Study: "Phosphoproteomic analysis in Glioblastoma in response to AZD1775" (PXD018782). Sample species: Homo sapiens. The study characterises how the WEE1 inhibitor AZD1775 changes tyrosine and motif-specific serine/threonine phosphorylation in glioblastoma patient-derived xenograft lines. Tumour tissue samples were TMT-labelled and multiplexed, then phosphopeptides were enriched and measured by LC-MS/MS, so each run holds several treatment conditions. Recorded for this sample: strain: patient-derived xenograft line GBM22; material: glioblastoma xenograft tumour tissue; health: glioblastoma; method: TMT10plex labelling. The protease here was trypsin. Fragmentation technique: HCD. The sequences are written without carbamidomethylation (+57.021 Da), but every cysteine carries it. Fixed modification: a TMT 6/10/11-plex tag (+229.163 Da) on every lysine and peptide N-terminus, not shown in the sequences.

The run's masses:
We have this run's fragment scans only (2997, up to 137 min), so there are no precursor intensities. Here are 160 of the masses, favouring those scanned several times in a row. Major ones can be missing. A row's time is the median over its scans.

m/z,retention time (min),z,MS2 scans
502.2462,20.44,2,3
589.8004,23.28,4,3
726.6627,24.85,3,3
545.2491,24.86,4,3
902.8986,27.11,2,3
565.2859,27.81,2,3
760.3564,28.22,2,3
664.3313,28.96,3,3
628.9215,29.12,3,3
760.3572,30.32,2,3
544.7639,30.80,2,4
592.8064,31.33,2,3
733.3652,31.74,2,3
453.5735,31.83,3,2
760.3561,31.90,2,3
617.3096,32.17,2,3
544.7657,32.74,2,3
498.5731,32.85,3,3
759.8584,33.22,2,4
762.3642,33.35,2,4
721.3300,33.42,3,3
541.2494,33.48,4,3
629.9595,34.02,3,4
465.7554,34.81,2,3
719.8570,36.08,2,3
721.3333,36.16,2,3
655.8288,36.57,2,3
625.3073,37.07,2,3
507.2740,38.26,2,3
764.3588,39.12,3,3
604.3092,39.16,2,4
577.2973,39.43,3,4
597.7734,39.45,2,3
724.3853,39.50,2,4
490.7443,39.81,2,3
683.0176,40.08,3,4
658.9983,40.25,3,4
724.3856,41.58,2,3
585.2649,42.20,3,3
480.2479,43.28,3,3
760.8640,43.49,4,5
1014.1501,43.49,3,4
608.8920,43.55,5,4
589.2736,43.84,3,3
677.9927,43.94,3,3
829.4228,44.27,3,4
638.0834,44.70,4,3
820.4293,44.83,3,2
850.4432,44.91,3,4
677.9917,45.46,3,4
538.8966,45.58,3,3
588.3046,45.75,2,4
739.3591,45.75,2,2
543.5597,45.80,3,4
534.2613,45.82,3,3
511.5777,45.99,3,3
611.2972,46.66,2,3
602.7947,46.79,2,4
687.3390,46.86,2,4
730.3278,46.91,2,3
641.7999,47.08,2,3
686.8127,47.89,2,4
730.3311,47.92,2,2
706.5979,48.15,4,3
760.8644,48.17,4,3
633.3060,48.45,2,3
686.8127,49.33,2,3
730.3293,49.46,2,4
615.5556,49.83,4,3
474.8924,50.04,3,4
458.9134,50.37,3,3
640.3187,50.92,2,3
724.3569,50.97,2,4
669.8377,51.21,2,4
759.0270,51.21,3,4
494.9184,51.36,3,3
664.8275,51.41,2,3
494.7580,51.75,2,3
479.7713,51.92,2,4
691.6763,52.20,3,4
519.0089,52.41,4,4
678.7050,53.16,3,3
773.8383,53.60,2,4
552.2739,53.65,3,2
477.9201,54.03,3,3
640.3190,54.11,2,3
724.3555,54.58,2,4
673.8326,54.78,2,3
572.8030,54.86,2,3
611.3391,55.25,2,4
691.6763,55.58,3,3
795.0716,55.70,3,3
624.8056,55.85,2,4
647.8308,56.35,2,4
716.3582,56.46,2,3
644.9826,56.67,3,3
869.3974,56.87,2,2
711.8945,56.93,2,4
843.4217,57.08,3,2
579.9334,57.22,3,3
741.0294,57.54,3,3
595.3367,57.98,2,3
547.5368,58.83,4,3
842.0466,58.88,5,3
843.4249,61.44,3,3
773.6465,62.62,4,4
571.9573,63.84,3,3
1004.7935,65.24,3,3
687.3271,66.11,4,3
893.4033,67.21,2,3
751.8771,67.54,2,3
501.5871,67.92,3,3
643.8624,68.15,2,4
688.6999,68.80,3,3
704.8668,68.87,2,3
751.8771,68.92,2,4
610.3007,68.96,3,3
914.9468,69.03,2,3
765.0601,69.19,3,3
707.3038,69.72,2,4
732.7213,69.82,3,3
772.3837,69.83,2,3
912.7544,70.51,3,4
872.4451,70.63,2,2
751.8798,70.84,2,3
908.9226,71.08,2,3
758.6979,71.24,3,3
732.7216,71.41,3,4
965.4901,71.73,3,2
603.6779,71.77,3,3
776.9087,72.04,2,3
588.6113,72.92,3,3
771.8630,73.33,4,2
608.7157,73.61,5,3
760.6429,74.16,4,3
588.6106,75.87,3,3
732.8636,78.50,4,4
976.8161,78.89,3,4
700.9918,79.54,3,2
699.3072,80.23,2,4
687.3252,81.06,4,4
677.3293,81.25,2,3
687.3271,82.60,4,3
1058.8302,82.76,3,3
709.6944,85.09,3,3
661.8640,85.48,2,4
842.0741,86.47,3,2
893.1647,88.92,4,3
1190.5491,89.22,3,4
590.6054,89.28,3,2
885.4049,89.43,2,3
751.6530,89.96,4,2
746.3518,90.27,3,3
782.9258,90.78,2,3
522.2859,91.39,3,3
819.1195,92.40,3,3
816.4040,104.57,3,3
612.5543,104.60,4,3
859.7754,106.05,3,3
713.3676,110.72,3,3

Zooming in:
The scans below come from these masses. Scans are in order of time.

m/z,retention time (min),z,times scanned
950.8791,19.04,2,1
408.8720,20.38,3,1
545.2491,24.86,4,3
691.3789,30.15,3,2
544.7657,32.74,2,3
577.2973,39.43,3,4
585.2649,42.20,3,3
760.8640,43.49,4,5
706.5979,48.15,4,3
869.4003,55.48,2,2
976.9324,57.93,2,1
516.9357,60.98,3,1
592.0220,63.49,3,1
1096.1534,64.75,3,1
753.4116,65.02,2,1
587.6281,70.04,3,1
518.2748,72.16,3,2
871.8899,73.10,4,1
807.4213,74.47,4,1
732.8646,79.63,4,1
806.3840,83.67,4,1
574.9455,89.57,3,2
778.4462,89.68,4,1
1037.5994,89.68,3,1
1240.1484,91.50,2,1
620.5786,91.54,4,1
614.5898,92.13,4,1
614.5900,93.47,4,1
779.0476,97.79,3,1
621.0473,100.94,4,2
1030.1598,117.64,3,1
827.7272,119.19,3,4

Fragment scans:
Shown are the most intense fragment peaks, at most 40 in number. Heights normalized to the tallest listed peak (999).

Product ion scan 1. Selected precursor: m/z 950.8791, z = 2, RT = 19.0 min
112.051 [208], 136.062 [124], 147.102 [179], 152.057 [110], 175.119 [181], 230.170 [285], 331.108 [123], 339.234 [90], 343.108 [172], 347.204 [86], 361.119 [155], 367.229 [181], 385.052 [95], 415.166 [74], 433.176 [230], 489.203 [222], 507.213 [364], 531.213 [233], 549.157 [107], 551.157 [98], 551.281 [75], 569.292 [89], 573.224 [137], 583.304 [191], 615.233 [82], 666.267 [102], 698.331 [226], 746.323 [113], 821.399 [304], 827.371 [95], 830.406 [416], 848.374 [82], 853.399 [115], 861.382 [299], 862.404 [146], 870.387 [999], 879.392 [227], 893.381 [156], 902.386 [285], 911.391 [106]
Possible identities:
- HTDDEM(ox)T(ph)GY(ph)VATR 98%
Matched peaks: 175.119 = y_1; 347.204 = y_3; 746.323 = y_6; 367.229 = b_1; 583.304 = b_3; 698.331 = b_4; 827.371 = b_5; 339.234 = a_1; 230.170 = whole tag

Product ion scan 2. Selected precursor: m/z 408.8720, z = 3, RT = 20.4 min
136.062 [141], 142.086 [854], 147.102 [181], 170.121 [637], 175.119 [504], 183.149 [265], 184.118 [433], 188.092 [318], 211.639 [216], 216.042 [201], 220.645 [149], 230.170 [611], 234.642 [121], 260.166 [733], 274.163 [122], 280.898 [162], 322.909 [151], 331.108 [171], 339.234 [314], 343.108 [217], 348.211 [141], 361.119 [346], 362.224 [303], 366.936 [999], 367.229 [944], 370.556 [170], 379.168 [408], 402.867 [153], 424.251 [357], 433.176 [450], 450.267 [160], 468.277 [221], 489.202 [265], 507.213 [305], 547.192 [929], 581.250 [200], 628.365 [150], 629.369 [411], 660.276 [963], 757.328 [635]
Possible identities:
- HTPLY(ph)ER 99%
Matched peaks: 175.119 = y_1; 547.192 = y_3; 660.276 = y_4; 757.328 = y_5; 379.168 = y_5²⁺; 367.229 = b_1; 184.118 = b_1²⁺; 468.277 = b_2; 234.642 = b_2²⁺; 450.267 = b_2-H2O; 274.163 = b_3-H2O²⁺; 339.234 = a_1; 402.867 = precursor-H2O³⁺; 216.042 = imm(Y(ph)); 230.170 = whole tag

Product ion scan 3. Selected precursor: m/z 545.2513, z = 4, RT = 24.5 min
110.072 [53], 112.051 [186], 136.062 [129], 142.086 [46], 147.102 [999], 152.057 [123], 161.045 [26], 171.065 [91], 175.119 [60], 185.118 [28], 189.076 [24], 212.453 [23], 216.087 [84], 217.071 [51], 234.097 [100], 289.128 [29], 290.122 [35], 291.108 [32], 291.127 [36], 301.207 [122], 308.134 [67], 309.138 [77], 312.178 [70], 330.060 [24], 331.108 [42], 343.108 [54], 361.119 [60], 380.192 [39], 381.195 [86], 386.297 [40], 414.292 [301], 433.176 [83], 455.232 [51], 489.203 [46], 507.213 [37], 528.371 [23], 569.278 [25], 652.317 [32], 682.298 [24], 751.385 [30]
Possible identities:
- ALPQNDDHY(ph)VM(ox)QEHR 90%
Matched peaks: 175.119 = y_1; 312.178 = y_2; 569.278 = y_4; 301.207 = b_1; 414.292 = b_2; 682.298 = b_9²⁺; 652.317 = y_5-CH4SO; 751.385 = y_6-CH4SO; 386.297 = a_2; 110.072 = imm(H)

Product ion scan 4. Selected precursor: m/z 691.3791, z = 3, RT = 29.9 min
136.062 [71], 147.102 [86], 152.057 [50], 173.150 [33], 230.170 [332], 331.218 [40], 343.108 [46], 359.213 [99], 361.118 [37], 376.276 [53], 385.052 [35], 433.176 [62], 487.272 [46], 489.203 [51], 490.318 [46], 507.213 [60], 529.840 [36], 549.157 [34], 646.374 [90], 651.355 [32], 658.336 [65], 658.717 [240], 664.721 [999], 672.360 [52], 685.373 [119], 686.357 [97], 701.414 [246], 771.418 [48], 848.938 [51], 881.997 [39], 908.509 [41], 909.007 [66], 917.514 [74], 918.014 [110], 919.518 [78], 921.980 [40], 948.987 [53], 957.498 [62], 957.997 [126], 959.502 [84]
Possible identities:
- EQGNIY(ph)KPNNK 99%
Matched peaks: 376.276 = y_1; 490.318 = y_2; 701.414 = y_4; 529.840 = y_5²⁺; 651.355 = y_6²⁺; 359.213 = b_1; 487.272 = b_2; 658.336 = b_4; 771.418 = b_5; 686.357 = b_7²⁺; 331.218 = a_1; 658.717 = precursor-H3PO4³⁺; 685.373 = precursor-H2O³⁺; 230.170 = whole tag

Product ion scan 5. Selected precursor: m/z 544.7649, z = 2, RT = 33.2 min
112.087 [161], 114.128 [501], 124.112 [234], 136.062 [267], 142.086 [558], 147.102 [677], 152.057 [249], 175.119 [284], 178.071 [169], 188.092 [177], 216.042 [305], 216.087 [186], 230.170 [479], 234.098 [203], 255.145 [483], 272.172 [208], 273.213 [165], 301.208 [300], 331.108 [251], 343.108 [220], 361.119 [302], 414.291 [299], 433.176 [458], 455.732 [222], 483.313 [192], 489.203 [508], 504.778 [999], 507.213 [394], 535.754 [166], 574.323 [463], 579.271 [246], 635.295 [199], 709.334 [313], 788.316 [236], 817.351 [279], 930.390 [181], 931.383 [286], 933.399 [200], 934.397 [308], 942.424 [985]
Possible identities: no peptide assigned

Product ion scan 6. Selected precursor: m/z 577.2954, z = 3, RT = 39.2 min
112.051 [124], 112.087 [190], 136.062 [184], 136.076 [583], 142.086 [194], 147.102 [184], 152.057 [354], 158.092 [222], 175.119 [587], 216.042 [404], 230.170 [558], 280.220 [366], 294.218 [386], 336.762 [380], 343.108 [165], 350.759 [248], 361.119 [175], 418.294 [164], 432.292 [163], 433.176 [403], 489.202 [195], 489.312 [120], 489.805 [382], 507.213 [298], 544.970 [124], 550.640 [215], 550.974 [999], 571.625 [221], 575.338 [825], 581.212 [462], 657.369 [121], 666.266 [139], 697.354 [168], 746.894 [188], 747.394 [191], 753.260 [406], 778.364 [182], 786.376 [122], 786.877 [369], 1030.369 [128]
Possible identities:
- KIYNGDYY(ph)R 55%
- KIYNGDY(ph)YR 45%
The site of the modification is ambiguous.
Matched peaks, taking the likeliest candidate: 175.119 = y_1; 581.212 = y_3; 753.260 = y_5; 1030.369 = y_7; 294.218 = b_1²⁺; 350.759 = b_2²⁺; 432.292 = b_3²⁺; 489.312 = b_4²⁺; 575.338 = b_6²⁺; 158.092 = y_1-NH3; 571.625 = precursor-NH3³⁺; 112.087 = imm(R-NH3); 136.076 = imm(Y); 216.042 = imm(Y(ph)); 230.170 = whole tag

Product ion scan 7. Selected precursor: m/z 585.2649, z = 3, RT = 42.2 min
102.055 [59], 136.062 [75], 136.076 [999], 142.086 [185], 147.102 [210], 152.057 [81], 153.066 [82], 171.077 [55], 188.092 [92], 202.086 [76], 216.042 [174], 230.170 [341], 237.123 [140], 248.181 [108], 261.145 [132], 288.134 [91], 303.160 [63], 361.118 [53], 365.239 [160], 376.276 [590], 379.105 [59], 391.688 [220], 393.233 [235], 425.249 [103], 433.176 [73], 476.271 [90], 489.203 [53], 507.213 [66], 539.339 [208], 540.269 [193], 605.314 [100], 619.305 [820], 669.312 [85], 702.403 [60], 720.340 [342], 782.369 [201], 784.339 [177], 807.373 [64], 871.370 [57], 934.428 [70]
Possible identities:
- YM(ox)EDSTYY(ph)K 75%
- YM(ox)EDSTY(ph)YK 20%
The site of the modification is ambiguous.
Matched peaks, taking the likeliest candidate: 376.276 = y_1; 619.305 = y_2; 782.369 = y_3; 391.688 = y_3²⁺; 393.233 = b_1; 540.269 = b_2; 669.312 = b_3; 784.339 = b_4; 871.370 = b_5; 476.271 = b_2-CH4SO; 605.314 = b_3-CH4SO; 720.340 = b_4-CH4SO; 807.373 = b_5-CH4SO; 365.239 = a_1; 102.055 = imm(E); 136.076 = imm(Y); 216.042 = imm(Y(ph)); 230.170 = whole tag

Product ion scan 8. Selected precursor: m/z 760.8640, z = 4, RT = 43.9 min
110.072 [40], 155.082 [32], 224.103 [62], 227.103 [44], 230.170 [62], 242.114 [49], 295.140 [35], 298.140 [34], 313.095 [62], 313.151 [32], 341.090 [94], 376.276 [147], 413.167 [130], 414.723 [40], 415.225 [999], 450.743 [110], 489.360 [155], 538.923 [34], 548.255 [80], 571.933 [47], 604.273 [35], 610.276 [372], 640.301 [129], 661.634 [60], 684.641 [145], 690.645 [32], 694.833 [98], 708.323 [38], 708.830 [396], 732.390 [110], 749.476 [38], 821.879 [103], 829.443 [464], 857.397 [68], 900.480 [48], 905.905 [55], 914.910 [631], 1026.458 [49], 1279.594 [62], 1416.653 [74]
Possible identities:
- YCRPESQEHPEADPGSAAPY(ph)LK 99%
Matched peaks: 376.276 = y_1; 489.360 = y_2; 732.390 = y_3; 829.443 = y_4; 415.225 = y_4²⁺; 900.480 = y_5; 450.743 = y_5²⁺; 1279.594 = b_8; 640.301 = b_8²⁺; 1416.653 = b_9; 708.830 = b_9²⁺; 821.879 = b_11²⁺; 548.255 = b_11³⁺; 857.397 = b_12²⁺; 571.933 = b_12³⁺; 914.910 = b_13²⁺; 610.276 = b_13³⁺; 661.634 = b_15³⁺; 690.645 = b_16³⁺; 905.905 = b_13-H2O²⁺; 1026.458 = b_16-H2O²⁺; 155.082 = internal PG; 224.103 = internal PGS-H2O; 227.103 = internal PE; 242.114 = internal PGS; 298.140 = internal PEA; 313.095 = internal PY(ph)-CO; 313.151 = internal PGSA; 341.090 = internal PY(ph); 413.167 = internal PEAD; 110.072 = imm(H); 230.170 = whole tag

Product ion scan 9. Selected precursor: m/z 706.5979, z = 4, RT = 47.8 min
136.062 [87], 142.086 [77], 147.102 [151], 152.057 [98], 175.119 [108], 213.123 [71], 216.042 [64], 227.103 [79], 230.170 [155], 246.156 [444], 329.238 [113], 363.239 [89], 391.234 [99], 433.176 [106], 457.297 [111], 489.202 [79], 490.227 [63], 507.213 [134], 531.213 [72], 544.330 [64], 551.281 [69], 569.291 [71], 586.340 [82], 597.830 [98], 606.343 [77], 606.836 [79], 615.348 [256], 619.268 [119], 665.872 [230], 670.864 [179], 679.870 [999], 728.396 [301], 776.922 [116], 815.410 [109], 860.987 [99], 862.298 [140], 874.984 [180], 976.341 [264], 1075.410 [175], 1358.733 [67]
Possible identities:
- VQENDGKEPPPVVNY(ph)EEDAR 99%
Matched peaks: 175.119 = y_1; 246.156 = y_2; 490.227 = y_4; 619.268 = y_5; 862.298 = y_6; 976.341 = y_7; 1075.410 = y_8; 329.238 = b_1; 457.297 = b_2; 586.340 = b_3; 815.410 = b_5; 615.348 = b_7²⁺; 1358.733 = b_8; 679.870 = b_8²⁺; 728.396 = b_9²⁺; 776.922 = b_10²⁺; 874.984 = b_12²⁺; 606.343 = b_7-H2O²⁺; 606.836 = b_7-NH3²⁺; 670.864 = b_8-H2O²⁺; 227.103 = internal EP; 391.234 = internal PPPV; 544.330 = internal GKE; 216.042 = imm(Y(ph)); 230.170 = whole tag

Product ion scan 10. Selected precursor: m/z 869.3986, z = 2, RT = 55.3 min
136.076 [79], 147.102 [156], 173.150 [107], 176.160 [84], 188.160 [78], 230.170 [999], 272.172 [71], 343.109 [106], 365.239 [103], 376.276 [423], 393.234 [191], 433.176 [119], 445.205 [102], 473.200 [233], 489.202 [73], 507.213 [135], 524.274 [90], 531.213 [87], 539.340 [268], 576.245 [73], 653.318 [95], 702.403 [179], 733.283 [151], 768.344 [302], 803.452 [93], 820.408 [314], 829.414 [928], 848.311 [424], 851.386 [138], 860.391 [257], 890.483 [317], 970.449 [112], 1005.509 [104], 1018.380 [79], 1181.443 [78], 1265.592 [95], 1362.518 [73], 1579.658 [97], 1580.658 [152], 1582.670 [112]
Possible identities:
- Y(ph)MEDSTYYK 99%
Matched peaks: 376.276 = y_1; 539.340 = y_2; 702.403 = y_3; 803.452 = y_4; 890.483 = y_5; 1005.509 = y_6; 1265.592 = y_8; 473.200 = b_1; 733.283 = b_3; 848.311 = b_4; 1362.518 = b_8; 1018.380 = b_6-H2O; 1181.443 = b_7-H2O; 445.205 = a_1; 576.245 = a_2; 820.408 = precursor-H3PO4²⁺; 860.391 = precursor-H2O²⁺; 136.076 = imm(Y); 230.170 = whole tag

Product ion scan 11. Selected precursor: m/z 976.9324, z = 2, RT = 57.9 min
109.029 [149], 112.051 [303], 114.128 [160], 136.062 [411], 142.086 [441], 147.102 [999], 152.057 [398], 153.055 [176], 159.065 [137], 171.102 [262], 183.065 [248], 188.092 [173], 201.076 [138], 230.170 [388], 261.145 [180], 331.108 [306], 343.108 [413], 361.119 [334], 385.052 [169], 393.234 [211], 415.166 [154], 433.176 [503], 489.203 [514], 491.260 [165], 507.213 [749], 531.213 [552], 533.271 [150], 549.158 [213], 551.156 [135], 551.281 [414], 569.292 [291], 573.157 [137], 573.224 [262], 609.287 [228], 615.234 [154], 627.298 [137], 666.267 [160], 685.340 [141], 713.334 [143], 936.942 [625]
Possible identities:
- YYEGY(ph)YAAGPGYGGR 35%
- YYEGYY(ph)AAGPGYGGR 20%
The site of the modification is ambiguous.
Matched peaks, taking the likeliest candidate: 393.234 = b_1; 685.340 = b_3; 230.170 = whole tag

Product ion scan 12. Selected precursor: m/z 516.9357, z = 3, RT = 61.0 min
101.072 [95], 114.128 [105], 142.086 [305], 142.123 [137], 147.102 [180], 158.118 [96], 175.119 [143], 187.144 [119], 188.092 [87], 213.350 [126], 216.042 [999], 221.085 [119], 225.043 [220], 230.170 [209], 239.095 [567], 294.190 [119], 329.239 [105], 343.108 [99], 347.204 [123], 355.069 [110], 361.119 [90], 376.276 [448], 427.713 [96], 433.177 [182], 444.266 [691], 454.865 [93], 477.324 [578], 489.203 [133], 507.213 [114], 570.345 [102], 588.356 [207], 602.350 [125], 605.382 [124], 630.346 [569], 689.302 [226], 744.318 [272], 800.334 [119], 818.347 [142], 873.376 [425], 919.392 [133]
Possible identities:
- VDWY(ph)AQTK 99%
Matched peaks: 376.276 = y_1; 477.324 = y_2; 605.382 = y_3; 329.239 = b_1; 444.266 = b_2; 630.346 = b_3; 873.376 = b_4; 588.356 = y_3-NH3; 294.190 = y_3-H2O²⁺; 602.350 = a_3; 101.072 = imm(Q); 216.042 = imm(Y(ph)); 230.170 = whole tag

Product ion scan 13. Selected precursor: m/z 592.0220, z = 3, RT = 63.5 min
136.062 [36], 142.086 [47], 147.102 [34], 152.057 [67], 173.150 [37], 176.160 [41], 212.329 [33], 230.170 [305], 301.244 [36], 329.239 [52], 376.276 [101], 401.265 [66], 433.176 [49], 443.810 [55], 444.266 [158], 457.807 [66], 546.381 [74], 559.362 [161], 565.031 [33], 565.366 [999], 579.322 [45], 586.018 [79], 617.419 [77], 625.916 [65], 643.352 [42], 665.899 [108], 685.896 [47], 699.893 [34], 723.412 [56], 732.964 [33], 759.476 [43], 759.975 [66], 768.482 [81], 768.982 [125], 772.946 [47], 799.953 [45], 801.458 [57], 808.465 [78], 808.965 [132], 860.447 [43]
Possible identities:
- VDKLY(ph)AGLK 99%
Matched peaks: 376.276 = y_1; 546.381 = y_3; 617.419 = y_4; 860.447 = y_5; 665.899 = y_7²⁺; 723.412 = y_8²⁺; 329.239 = b_1; 444.266 = b_2; 401.265 = b_3²⁺; 457.807 = b_4²⁺; 579.322 = b_5²⁺; 643.352 = b_7²⁺; 699.893 = b_8²⁺; 301.244 = a_1; 559.362 = precursor-H3PO4³⁺; 586.018 = precursor-H2O³⁺; 230.170 = whole tag

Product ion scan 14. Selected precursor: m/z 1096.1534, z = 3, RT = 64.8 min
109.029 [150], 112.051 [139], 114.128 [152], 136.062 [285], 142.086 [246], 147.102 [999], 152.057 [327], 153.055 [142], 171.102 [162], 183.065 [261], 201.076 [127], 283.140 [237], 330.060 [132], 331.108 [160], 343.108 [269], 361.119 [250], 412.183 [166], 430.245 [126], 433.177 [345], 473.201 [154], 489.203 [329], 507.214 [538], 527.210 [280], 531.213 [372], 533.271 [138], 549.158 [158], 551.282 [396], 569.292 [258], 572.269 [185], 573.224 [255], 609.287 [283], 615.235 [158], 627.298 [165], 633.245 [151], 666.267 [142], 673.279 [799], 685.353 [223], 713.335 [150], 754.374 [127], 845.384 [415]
Possible identities:
- Y(ph)VLCPSTT(ph)PSPAQPADRGSPAAPGQEDGA 20%
- Y(ph)VLCPSTTPSPAQPADRGS(ph)PAAPGQEDGA 15%
- Y(ph)VLCPS(ph)TTPSPAQPADRGSPAAPGQEDGA 10%
- Y(ph)VLCPST(ph)TPSPAQPADRGSPAAPGQEDGA 10%
The site of the modification is ambiguous.
Matched peaks, taking the likeliest candidate: 673.279 = y_7; 473.201 = b_1; 572.269 = b_2; 685.353 = b_3; 845.384 = b_4

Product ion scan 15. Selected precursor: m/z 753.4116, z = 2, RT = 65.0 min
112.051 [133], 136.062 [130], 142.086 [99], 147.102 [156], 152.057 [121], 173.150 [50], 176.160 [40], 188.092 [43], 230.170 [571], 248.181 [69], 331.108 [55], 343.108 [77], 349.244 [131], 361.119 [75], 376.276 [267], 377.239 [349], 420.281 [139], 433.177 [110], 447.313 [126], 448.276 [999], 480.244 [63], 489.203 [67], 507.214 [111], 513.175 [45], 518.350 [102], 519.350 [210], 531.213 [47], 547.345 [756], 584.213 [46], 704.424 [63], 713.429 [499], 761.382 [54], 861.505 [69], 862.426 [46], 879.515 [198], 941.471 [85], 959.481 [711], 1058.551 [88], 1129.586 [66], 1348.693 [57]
Possible identities:
- FAVPTY(ph)AAK 99%
Matched peaks: 376.276 = y_1; 447.313 = y_2; 518.350 = y_3; 761.382 = y_4; 862.426 = y_5; 959.481 = y_6; 480.244 = y_6²⁺; 1058.551 = y_7; 1129.586 = y_8; 377.239 = b_1; 448.276 = b_2; 547.345 = b_3; 941.471 = y_6-H2O; 349.244 = a_1; 420.281 = a_2; 519.350 = a_3; 704.424 = precursor-H3PO4²⁺; 513.175 = internal PTY(ph)A; 584.213 = internal PTY(ph)AA; 230.170 = whole tag

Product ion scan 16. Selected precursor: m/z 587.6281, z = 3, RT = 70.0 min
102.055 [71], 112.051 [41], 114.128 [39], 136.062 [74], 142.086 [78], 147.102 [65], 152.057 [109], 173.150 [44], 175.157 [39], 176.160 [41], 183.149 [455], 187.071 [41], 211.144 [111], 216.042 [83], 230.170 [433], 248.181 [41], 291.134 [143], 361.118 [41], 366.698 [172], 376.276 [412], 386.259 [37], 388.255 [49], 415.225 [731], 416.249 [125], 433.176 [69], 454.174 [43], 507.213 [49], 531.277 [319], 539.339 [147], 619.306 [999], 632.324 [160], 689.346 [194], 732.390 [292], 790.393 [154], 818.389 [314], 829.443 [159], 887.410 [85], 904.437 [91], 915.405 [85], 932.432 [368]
Possible identities:
- WDTGENPIY(ph)K 99%
Matched peaks: 376.276 = y_1; 619.306 = y_2; 732.390 = y_3; 366.698 = y_3²⁺; 829.443 = y_4; 415.225 = y_4²⁺; 416.249 = b_1; 531.277 = b_2; 632.324 = b_3; 689.346 = b_4; 818.389 = b_5; 932.432 = b_6; 915.405 = b_6-NH3; 388.255 = a_1; 790.393 = a_5; 904.437 = a_6; 183.149 = internal PI-CO; 187.071 = internal GE; 211.144 = internal PI; 454.174 = internal PIY(ph); 102.055 = imm(E); 216.042 = imm(Y(ph)); 230.170 = whole tag

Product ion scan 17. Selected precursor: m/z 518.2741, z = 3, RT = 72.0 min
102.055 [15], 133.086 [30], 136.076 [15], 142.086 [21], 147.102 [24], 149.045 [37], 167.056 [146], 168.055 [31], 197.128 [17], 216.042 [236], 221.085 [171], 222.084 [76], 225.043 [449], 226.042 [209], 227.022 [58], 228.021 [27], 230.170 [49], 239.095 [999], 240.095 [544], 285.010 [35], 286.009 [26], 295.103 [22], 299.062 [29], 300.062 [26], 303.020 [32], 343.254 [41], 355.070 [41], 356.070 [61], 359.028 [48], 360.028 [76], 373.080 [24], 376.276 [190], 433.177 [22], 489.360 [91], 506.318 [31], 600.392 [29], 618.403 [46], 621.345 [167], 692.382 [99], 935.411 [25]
Possible identities:
- LYDAY(ph)ELK 99%
Matched peaks: 376.276 = y_1; 489.360 = y_2; 618.403 = y_3; 343.254 = b_1; 506.318 = b_2; 621.345 = b_3; 692.382 = b_4; 935.411 = b_5; 600.392 = y_3-H2O; 102.055 = imm(E); 136.076 = imm(Y); 216.042 = imm(Y(ph)); 230.170 = whole tag

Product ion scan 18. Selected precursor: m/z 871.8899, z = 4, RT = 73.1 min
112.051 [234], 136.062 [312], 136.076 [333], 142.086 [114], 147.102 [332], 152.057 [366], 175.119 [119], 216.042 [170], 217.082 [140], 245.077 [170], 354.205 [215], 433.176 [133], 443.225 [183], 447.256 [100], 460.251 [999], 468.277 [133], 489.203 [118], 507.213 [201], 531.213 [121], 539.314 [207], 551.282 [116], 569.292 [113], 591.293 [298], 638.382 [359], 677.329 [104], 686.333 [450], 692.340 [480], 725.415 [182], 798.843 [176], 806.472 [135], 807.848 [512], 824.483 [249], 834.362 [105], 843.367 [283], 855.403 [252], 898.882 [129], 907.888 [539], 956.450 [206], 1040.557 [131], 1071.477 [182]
Possible identities:
- THAVSVSETDDY(ph)AEIIDEEDTYTMPSTR 70%
- THAVSVS(ph)ETDDYAEIIDEEDTYTMPSTR 15%
- THAVSVSET(ph)DDYAEIIDEEDTYTMPSTR 10%
The site of the modification is ambiguous.
Matched peaks, taking the likeliest candidate: 175.119 = y_1; 460.251 = y_4; 591.293 = y_5; 692.340 = y_6; 855.403 = y_7; 956.450 = y_8; 1071.477 = y_9; 468.277 = b_2; 539.314 = b_3; 638.382 = b_4; 725.415 = b_5; 824.483 = b_6; 1040.557 = b_8; 686.333 = b_11²⁺; 807.848 = b_12²⁺; 843.367 = b_13²⁺; 907.888 = b_14²⁺; 443.225 = y_4-NH3; 354.205 = b_5-H2O²⁺; 806.472 = b_6-H2O; 447.256 = b_7-H2O²⁺; 677.329 = b_11-H2O²⁺; 798.843 = b_12-H2O²⁺; 834.362 = b_13-H2O²⁺; 898.882 = b_14-H2O²⁺; 217.082 = internal SE; 245.077 = internal DE; 136.076 = imm(Y); 216.042 = imm(Y(ph))

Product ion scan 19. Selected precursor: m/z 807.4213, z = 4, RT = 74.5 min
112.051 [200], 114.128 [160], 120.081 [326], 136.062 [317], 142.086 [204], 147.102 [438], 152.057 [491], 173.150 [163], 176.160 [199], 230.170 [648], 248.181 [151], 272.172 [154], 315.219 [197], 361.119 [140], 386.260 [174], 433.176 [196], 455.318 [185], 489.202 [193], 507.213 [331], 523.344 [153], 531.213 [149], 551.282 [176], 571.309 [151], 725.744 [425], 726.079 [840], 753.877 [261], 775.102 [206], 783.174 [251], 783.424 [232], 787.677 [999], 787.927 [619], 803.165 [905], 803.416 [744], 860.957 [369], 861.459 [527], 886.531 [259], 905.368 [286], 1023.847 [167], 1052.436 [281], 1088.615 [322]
Possible identities:
- TEY(ph)MAFPKPFESSSSIGAEKPR 90%
Matched peaks: 272.172 = y_2; 315.219 = y_3²⁺; 886.531 = y_6; 860.957 = y_14²⁺; 725.744 = y_16³⁺; 905.368 = b_5; 1052.436 = b_6; 753.877 = b_8²⁺; 803.165 = precursor-NH3⁴⁺; 120.081 = imm(F); 230.170 = whole tag; 726.079 = y_16³⁺+i; 803.416 = precursor-NH3⁴⁺+i; 861.459 = y_14²⁺+i

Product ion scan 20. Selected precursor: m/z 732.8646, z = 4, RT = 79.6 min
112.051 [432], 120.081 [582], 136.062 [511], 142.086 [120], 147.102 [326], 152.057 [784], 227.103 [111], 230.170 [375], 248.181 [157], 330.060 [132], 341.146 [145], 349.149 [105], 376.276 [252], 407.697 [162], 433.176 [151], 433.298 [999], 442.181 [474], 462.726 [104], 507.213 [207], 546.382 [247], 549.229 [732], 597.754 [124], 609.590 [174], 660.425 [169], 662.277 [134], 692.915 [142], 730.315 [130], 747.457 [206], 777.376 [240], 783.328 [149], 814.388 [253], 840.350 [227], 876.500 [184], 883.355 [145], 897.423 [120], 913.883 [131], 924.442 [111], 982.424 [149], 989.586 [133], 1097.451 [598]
Possible identities:
- SHY(ph)ADVDPENQNFLLESNLGK 99%
Matched peaks: 376.276 = y_1; 433.298 = y_2; 546.382 = y_3; 660.425 = y_4; 747.457 = y_5; 876.500 = y_6; 989.586 = y_7; 349.149 = b_3²⁺; 883.355 = b_5; 442.181 = b_5²⁺; 982.424 = b_6; 1097.451 = b_7; 549.229 = b_7²⁺; 597.754 = b_8²⁺; 662.277 = b_9²⁺; 783.328 = b_11²⁺; 840.350 = b_12²⁺; 913.883 = b_13²⁺; 433.176 = b_5-H2O²⁺; 227.103 = internal PE; 341.146 = internal PEN; 730.315 = internal PENQNF; 120.081 = imm(F); 230.170 = whole tag

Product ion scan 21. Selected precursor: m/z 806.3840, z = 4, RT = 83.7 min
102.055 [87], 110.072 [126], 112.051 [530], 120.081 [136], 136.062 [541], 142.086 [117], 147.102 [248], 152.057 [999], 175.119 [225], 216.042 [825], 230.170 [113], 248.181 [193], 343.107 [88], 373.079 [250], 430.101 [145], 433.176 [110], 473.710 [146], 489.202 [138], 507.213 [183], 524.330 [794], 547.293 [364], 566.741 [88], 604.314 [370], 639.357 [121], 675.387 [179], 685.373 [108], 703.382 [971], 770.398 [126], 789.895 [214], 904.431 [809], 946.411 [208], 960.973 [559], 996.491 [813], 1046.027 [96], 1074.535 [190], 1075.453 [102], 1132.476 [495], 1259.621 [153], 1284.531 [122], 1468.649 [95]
Possible identities:
- TTDGVY(ph)EGVAIGGDRYPGSTFMDHVLR 99%
Matched peaks: 175.119 = y_1; 524.330 = y_4; 639.357 = y_5; 770.398 = y_6; 1259.621 = y_11; 789.895 = y_13²⁺; 904.431 = y_16²⁺; 960.973 = y_17²⁺; 996.491 = y_18²⁺; 1046.027 = y_19²⁺; 1074.535 = y_20²⁺; 547.293 = b_3; 604.314 = b_4; 703.382 = b_5; 946.411 = b_6; 1075.453 = b_7; 1132.476 = b_8; 685.373 = b_5-H2O; 675.387 = a_5; 343.107 = internal VY(ph); 373.079 = internal Y(ph)E; 430.101 = internal Y(ph)EG; 102.055 = imm(E); 110.072 = imm(H); 120.081 = imm(F); 216.042 = imm(Y(ph)); 230.170 = whole tag

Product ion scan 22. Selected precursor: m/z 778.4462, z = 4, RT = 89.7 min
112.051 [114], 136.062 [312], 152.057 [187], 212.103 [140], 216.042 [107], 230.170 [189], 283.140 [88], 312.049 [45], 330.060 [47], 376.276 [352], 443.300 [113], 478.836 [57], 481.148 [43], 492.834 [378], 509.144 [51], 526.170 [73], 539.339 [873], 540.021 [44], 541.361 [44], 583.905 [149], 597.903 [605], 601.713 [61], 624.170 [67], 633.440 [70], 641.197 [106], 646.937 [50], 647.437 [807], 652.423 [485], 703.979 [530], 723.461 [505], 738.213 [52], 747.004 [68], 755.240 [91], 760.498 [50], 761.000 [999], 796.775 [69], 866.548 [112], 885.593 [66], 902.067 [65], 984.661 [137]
Possible identities:
- NAIKVPIVINPNAY(ph)DNLAIYK 99%
Matched peaks: 376.276 = y_1; 539.339 = y_2; 652.423 = y_3; 723.461 = y_4; 885.593 = b_4; 443.300 = b_4²⁺; 984.661 = b_5; 492.834 = b_5²⁺; 541.361 = b_6²⁺; 597.903 = b_7²⁺; 647.437 = b_8²⁺; 703.979 = b_9²⁺; 761.000 = b_10²⁺; 866.548 = b_12²⁺; 902.067 = b_13²⁺; 212.103 = internal NP; 283.140 = internal PNA; 526.170 = internal PNAY(ph); 641.197 = internal PNAY(ph)D; 755.240 = internal PNAY(ph)DN; 216.042 = imm(Y(ph)); 230.170 = whole tag

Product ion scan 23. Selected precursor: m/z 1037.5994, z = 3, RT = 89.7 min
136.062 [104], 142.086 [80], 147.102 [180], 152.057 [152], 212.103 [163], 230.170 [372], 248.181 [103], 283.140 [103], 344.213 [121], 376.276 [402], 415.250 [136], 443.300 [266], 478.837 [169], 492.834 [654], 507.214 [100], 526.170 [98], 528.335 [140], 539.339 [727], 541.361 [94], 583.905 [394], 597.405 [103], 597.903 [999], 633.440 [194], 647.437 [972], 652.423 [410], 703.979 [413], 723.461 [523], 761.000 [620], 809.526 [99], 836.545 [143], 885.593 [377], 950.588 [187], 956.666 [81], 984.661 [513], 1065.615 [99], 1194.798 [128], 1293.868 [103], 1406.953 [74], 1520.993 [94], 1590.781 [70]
The same neutral mass as scan 22, in a different charge state and at about the same time. Recurring here: that scan's b_7²⁺, b_8²⁺, b_9²⁺, b_10²⁺, y_1, y_2, y_3 and y_4.
Possible identities:
- NAIKVPIVINPNAY(ph)DNLAIYK 99%
Matched peaks: 376.276 = y_1; 539.339 = y_2; 652.423 = y_3; 723.461 = y_4; 836.545 = y_5; 950.588 = y_6; 1065.615 = y_7; 1590.781 = y_11; 344.213 = b_1; 415.250 = b_2; 528.335 = b_3; 885.593 = b_4; 443.300 = b_4²⁺; 984.661 = b_5; 492.834 = b_5²⁺; 541.361 = b_6²⁺; 1194.798 = b_7; 597.903 = b_7²⁺; 1293.868 = b_8; 647.437 = b_8²⁺; 1406.953 = b_9; 703.979 = b_9²⁺; 1520.993 = b_10; 761.000 = b_10²⁺; 809.526 = b_11²⁺; 956.666 = a_5; 212.103 = internal NP; 283.140 = internal PNA; 526.170 = internal PNAY(ph); 230.170 = whole tag

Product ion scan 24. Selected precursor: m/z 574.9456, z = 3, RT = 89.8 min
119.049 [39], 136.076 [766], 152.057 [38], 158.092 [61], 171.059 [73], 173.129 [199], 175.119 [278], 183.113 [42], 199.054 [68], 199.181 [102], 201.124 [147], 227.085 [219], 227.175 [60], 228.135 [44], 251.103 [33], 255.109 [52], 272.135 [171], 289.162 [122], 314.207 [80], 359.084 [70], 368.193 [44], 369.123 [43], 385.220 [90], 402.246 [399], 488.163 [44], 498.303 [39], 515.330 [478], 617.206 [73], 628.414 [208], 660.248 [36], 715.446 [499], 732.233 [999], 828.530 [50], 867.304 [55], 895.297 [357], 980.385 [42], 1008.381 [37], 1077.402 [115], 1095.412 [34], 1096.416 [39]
Possible identities: no confident match

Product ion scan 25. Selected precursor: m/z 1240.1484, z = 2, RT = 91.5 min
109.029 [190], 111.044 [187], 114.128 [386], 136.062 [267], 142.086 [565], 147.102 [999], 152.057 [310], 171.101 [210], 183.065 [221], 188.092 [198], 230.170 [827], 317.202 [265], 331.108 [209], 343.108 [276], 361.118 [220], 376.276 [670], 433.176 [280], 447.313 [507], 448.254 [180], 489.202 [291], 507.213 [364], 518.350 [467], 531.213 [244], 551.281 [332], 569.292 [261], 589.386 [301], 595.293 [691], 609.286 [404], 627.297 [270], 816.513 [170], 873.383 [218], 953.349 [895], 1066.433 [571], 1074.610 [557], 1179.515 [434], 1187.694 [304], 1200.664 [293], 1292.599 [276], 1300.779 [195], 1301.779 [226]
Possible identities:
- SYDY(ph)DLIIIGGGSGGLAAAK 98%
Matched peaks: 376.276 = y_1; 447.313 = y_2; 518.350 = y_3; 589.386 = y_4; 816.513 = y_7; 1074.610 = y_11; 1187.694 = y_12; 1300.779 = y_13; 317.202 = b_1; 595.293 = b_3; 953.349 = b_5; 1066.433 = b_6; 1179.515 = b_7; 1292.599 = b_8; 230.170 = whole tag; 1301.779 = y_13+i

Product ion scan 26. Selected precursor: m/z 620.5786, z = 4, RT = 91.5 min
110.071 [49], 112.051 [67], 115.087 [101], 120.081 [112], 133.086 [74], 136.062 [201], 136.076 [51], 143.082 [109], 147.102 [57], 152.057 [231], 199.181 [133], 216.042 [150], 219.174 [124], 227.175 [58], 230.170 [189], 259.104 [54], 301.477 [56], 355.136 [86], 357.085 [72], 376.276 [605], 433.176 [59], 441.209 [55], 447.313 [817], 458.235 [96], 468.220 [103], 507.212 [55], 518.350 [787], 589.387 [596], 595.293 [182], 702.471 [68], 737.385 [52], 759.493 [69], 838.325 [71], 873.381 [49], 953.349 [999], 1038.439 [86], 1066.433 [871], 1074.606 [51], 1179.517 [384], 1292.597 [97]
Same neutral mass as scan 25, at another charge and at about the same time. Shared peaks include that scan's b_6, b_7, b_8, y_1, y_2, y_3, y_4 and y_11.
Possible identities:
- SYDY(ph)DLIIIGGGSGGLAAAK 95%
Matched peaks: 376.276 = y_1; 447.313 = y_2; 518.350 = y_3; 589.387 = y_4; 702.471 = y_5; 759.493 = y_6; 1074.606 = y_11; 595.293 = b_3; 838.325 = b_4; 953.349 = b_5; 1066.433 = b_6; 1179.517 = b_7; 1292.597 = b_8; 1038.439 = a_6; 115.087 = internal AA-CO; 143.082 = internal AA; 199.181 = internal LI-CO; 227.175 = internal LI; 259.104 = internal GGGS; 136.076 = imm(Y); 216.042 = imm(Y(ph)); 230.170 = whole tag

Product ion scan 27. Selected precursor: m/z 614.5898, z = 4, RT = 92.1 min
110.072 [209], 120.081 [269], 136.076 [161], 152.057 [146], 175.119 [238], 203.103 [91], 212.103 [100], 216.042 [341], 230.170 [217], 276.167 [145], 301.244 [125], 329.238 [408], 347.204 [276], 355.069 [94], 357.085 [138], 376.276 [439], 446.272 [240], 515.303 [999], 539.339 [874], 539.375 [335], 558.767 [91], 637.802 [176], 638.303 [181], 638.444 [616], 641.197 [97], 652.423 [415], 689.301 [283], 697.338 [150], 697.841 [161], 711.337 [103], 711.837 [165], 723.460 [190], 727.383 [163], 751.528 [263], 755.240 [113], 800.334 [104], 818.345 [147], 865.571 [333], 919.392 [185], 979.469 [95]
Relative to scan 22, this peptide measures about 655.43 Da lighter. Shared peaks include that scan's y_1, y_2, y_3 and y_4. Shifted by that mass: scan 22's b_5 to 329.238 (b_1 here).
Possible identities:
- VPIVINPNAY(ph)DNLAIYK 99%
Matched peaks: 376.276 = y_1; 539.339 = y_2; 652.423 = y_3; 723.460 = y_4; 329.238 = b_1; 539.375 = b_3; 638.444 = b_4; 751.528 = b_5; 865.571 = b_6; 301.244 = a_1; 212.103 = internal NP; 641.197 = internal PNAY(ph)D; 755.240 = internal PNAY(ph)DN; 136.076 = imm(Y); 216.042 = imm(Y(ph)); 230.170 = whole tag

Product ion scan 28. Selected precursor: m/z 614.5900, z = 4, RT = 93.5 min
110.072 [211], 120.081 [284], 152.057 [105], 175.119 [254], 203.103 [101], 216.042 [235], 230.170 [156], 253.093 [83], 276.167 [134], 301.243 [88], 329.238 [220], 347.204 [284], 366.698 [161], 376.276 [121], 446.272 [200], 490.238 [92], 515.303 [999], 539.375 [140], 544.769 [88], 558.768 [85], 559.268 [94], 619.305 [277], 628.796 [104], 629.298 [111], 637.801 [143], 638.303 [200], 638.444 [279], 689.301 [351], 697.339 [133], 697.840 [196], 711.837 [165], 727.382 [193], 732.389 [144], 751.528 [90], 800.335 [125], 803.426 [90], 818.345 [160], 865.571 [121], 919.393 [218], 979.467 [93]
The same precursor as scan 27. A modification may sit on another residue here, which would move the fragments between the two sites. Recurring here: scan 27's b_1, b_3, b_4, b_5, b_6 and y_1.
Possible identities:
- VPIVINPNAYDNLAIY(ph)K 99%
Matched peaks: 376.276 = y_1; 619.305 = y_2; 732.389 = y_3; 366.698 = y_3²⁺; 803.426 = y_4; 329.238 = b_1; 539.375 = b_3; 638.444 = b_4; 751.528 = b_5; 865.571 = b_6; 301.243 = a_1; 216.042 = imm(Y(ph)); 230.170 = whole tag

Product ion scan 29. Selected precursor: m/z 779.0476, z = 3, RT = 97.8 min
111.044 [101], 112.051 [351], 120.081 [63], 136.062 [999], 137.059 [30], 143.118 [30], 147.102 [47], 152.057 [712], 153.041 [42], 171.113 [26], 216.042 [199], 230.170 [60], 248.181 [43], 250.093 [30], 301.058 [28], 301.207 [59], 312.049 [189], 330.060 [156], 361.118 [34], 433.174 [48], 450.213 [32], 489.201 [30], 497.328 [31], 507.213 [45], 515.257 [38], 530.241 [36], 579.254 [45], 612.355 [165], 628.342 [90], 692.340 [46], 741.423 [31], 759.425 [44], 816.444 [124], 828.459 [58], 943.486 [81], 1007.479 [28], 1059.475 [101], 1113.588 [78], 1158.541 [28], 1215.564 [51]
Possible identities:
- APVDFGY(ph)VGIDSILEQM(ox)R 99%
Matched peaks: 450.213 = y_3; 579.254 = y_4; 692.340 = y_5; 1007.479 = y_8; 301.207 = b_1; 497.328 = b_3; 612.355 = b_4; 759.425 = b_5; 816.444 = b_6; 1059.475 = b_7; 1158.541 = b_8; 1215.564 = b_9; 515.257 = y_4-CH4SO; 628.342 = y_5-CH4SO; 741.423 = y_6-CH4SO; 828.459 = y_7-CH4SO; 943.486 = y_8-CH4SO; 1113.588 = y_10-CH4SO; 120.081 = imm(F); 216.042 = imm(Y(ph)); 230.170 = whole tag

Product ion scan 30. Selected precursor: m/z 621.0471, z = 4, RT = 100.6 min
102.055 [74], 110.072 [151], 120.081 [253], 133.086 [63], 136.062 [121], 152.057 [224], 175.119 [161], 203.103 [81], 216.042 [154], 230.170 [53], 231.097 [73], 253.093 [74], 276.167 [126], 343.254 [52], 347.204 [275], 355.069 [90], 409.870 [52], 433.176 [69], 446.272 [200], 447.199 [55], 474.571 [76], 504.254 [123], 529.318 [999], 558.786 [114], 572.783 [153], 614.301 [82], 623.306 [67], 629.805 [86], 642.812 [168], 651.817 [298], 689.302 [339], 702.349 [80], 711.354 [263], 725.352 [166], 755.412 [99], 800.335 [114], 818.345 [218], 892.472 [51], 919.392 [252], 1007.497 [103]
Possible identities:
- IADPEHDHTGFLTEY(ph)VATR 99%
Matched peaks: 175.119 = y_1; 276.167 = y_2; 347.204 = y_3; 446.272 = y_4; 689.302 = y_5; 818.345 = y_6; 919.392 = y_7; 343.254 = b_1; 529.318 = b_3; 755.412 = b_5; 892.472 = b_6; 1007.497 = b_7; 504.254 = b_7²⁺; 572.783 = b_8²⁺; 623.306 = b_9²⁺; 651.817 = b_10²⁺; 725.352 = b_11²⁺; 800.335 = y_6-H2O; 614.301 = b_9-H2O²⁺; 642.812 = b_10-H2O²⁺; 203.103 = internal TE-CO; 231.097 = internal TE; 253.093 = internal HD; 102.055 = imm(E); 110.072 = imm(H); 120.081 = imm(F); 216.042 = imm(Y(ph)); 230.170 = whole tag

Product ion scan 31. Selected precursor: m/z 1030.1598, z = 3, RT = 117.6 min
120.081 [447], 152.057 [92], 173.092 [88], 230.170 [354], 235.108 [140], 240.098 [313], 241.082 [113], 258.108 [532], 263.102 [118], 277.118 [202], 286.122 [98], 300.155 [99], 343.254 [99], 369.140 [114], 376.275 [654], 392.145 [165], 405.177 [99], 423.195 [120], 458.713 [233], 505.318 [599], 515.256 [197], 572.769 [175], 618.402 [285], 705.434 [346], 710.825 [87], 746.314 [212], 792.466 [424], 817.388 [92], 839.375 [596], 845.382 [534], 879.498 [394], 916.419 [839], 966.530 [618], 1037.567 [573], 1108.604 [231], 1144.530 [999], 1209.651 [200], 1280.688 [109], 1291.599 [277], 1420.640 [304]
Possible identities:
- LCY(ph)VALDFEQEMATAASSSSLEK 99%
Matched peaks: 376.275 = y_1; 505.318 = y_2; 618.402 = y_3; 705.434 = y_4; 792.466 = y_5; 879.498 = y_6; 966.530 = y_7; 1037.567 = y_8; 1108.604 = y_9; 1209.651 = y_10; 1280.688 = y_11; 343.254 = b_1; 746.314 = b_3; 845.382 = b_4; 916.419 = b_5; 1144.530 = b_7; 1291.599 = b_8; 1420.640 = b_9; 817.388 = a_4; 173.092 = internal AT; 235.108 = internal DF-CO; 240.098 = internal EQ-H2O; 258.108 = internal EQ; 263.102 = internal DF; 277.118 = internal FE; 300.155 = internal ALD; 392.145 = internal DFE; 405.177 = internal FEQ; 120.081 = imm(F); 230.170 = whole tag

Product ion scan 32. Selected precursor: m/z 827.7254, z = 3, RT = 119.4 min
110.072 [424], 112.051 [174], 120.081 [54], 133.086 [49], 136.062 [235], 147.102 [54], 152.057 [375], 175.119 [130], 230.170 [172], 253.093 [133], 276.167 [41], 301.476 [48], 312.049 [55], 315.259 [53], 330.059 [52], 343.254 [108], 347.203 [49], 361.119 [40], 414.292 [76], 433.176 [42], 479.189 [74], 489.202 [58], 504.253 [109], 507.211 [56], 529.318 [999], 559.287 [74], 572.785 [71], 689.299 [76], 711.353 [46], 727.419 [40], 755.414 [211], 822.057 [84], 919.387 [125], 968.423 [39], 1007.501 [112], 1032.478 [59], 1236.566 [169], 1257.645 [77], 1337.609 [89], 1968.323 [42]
The same neutral mass as scan 30, in a different charge state, but 19 min later. Recurring here: that scan's b_7, b_7²⁺, b_8²⁺, y_1, y_2, y_3, y_5 and y_7.
Possible identities:
- IADPEHDHTGFLTEY(ph)VATR 99%
Matched peaks: 175.119 = y_1; 276.167 = y_2; 347.203 = y_3; 689.299 = y_5; 919.387 = y_7; 1032.478 = y_8; 1236.566 = y_10; 1337.609 = y_11; 343.254 = b_1; 414.292 = b_2; 529.318 = b_3; 755.414 = b_5; 1007.501 = b_7; 504.253 = b_7²⁺; 572.785 = b_8²⁺; 968.423 = y_16-NH3²⁺; 315.259 = a_1; 727.419 = a_5; 822.057 = precursor-NH3³⁺; 253.093 = internal HD; 479.189 = internal DPEH; 110.072 = imm(H); 120.081 = imm(F); 230.170 = whole tag

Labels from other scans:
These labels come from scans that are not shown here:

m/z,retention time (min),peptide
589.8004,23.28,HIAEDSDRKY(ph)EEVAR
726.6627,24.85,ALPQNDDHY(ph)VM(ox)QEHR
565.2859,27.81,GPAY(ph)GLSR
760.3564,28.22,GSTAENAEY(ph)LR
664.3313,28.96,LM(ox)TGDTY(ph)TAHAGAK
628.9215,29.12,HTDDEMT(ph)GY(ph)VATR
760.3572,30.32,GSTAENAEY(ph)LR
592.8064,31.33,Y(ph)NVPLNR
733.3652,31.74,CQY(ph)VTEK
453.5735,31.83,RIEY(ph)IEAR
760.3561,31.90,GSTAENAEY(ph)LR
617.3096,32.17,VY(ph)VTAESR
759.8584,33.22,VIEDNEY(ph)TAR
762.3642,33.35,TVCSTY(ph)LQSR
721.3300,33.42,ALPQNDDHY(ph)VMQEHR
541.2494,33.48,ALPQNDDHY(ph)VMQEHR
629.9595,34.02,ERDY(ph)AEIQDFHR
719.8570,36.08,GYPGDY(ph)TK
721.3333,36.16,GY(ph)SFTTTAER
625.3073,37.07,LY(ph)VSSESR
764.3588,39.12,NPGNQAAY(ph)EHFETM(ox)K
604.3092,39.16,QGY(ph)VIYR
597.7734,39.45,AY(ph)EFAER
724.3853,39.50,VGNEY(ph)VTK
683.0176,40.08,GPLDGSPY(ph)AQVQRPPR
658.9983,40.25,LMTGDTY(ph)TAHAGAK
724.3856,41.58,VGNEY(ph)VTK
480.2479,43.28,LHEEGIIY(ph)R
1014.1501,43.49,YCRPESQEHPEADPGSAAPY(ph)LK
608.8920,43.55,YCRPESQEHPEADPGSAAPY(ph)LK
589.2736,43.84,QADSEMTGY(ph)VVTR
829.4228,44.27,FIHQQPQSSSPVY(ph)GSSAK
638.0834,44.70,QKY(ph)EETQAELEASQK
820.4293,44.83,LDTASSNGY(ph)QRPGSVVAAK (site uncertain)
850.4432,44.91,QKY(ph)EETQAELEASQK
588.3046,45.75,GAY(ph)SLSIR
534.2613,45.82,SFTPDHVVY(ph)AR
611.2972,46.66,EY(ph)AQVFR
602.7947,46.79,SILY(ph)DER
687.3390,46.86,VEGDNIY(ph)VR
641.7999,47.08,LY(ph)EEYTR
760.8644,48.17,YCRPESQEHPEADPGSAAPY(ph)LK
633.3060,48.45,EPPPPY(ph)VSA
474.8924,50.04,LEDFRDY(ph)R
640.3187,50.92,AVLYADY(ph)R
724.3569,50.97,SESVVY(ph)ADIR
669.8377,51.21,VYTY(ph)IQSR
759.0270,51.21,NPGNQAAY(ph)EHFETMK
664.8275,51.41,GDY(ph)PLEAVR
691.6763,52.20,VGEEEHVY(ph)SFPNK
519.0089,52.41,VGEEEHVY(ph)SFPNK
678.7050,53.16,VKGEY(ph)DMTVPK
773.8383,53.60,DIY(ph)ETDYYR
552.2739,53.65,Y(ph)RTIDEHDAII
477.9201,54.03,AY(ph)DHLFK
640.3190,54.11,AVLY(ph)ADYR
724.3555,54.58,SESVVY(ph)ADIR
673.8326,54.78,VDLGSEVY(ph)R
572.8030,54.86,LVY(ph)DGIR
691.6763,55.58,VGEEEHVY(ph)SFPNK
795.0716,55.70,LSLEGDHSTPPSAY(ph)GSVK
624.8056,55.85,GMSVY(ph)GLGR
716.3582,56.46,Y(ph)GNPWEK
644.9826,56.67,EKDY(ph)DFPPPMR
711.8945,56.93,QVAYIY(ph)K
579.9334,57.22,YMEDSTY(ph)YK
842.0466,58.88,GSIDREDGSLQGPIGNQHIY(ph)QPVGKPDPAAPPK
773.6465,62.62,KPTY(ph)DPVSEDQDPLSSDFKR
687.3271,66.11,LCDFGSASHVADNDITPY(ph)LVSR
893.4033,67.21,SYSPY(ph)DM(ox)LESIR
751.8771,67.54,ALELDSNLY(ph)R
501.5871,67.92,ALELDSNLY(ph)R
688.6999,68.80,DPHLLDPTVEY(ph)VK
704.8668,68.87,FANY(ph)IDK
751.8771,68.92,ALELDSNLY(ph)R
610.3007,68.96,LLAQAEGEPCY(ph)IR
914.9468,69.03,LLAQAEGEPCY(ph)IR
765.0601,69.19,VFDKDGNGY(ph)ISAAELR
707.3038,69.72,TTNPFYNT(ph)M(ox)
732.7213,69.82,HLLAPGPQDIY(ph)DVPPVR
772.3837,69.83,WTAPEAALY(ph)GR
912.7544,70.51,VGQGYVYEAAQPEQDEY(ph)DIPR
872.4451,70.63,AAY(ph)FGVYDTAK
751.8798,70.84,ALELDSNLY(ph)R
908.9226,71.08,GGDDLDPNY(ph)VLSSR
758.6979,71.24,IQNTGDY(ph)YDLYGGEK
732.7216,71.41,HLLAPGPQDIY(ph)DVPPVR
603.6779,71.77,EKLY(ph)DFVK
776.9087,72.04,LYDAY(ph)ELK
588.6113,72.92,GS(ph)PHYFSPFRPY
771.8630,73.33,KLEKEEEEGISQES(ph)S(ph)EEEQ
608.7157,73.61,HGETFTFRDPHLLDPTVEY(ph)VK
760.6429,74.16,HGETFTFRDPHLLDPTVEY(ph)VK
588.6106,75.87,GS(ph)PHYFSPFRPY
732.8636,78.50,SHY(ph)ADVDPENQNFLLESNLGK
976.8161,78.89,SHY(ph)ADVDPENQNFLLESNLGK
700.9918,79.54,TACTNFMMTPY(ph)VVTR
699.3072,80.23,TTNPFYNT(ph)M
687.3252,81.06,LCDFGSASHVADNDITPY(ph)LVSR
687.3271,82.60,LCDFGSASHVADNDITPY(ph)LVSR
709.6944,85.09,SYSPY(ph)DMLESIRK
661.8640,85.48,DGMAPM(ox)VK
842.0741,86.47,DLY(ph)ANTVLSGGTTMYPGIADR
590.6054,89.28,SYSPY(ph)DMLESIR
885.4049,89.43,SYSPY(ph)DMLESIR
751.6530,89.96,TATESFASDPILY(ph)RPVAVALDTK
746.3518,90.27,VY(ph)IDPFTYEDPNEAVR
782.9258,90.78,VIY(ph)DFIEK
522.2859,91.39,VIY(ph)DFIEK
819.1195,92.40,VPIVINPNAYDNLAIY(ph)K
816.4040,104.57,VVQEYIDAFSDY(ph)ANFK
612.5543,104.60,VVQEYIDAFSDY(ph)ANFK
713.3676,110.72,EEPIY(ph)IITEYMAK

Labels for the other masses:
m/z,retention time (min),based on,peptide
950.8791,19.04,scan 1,HTDDEM(ox)T(ph)GY(ph)VATR
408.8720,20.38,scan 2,HTPLY(ph)ER
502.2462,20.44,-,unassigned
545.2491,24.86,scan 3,ALPQNDDHY(ph)VM(ox)QEHR
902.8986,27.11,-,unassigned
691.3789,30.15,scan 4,EQGNIY(ph)KPNNK
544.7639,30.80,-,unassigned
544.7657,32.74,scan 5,unassigned
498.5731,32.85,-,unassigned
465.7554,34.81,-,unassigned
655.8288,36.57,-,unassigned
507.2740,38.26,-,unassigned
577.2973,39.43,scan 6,KIYNGDYY(ph)R (site uncertain)
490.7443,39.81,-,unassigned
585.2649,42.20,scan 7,YM(ox)EDSTYY(ph)K (site uncertain)
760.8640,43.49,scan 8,YCRPESQEHPEADPGSAAPY(ph)LK
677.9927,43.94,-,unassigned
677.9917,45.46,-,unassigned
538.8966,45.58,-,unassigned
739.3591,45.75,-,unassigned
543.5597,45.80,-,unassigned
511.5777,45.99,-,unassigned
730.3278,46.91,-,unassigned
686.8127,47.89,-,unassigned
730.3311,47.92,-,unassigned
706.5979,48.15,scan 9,VQENDGKEPPPVVNY(ph)EEDAR
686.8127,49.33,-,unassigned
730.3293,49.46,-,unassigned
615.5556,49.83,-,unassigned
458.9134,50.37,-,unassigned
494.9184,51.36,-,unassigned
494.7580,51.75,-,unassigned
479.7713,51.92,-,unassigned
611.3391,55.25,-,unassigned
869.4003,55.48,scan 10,Y(ph)MEDSTYYK
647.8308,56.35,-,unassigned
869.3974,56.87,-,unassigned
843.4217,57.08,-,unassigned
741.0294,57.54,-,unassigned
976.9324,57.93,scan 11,YYEGY(ph)YAAGPGYGGR (only a guess)
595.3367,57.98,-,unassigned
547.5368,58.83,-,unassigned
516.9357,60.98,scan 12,VDWY(ph)AQTK
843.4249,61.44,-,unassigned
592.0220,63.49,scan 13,VDKLY(ph)AGLK
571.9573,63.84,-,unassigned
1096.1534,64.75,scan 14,Y(ph)VLCPSTT(ph)PSPAQPADRGSPAAPGQEDGA (only a guess)
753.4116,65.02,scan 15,FAVPTY(ph)AAK
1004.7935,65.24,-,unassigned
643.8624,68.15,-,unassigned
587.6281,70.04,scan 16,WDTGENPIY(ph)K
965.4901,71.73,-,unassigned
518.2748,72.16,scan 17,LYDAY(ph)ELK
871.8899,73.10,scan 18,THAVSVSETDDY(ph)AEIIDEEDTYTMPSTR (site uncertain)
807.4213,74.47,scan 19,TEY(ph)MAFPKPFESSSSIGAEKPR
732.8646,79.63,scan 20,SHY(ph)ADVDPENQNFLLESNLGK
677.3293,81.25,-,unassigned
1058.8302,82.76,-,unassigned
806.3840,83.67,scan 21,TTDGVY(ph)EGVAIGGDRYPGSTFMDHVLR
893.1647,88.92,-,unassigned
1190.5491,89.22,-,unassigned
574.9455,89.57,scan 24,unassigned
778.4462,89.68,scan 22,NAIKVPIVINPNAY(ph)DNLAIYK
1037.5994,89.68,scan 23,NAIKVPIVINPNAY(ph)DNLAIYK
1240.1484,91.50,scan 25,SYDY(ph)DLIIIGGGSGGLAAAK
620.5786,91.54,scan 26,SYDY(ph)DLIIIGGGSGGLAAAK
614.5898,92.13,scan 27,VPIVINPNAY(ph)DNLAIYK
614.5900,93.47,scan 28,VPIVINPNAYDNLAIY(ph)K
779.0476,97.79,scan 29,APVDFGY(ph)VGIDSILEQM(ox)R
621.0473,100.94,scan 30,IADPEHDHTGFLTEY(ph)VATR
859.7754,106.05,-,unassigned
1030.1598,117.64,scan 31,LCY(ph)VALDFEQEMATAASSSSLEK
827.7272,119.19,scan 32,IADPEHDHTGFLTEY(ph)VATR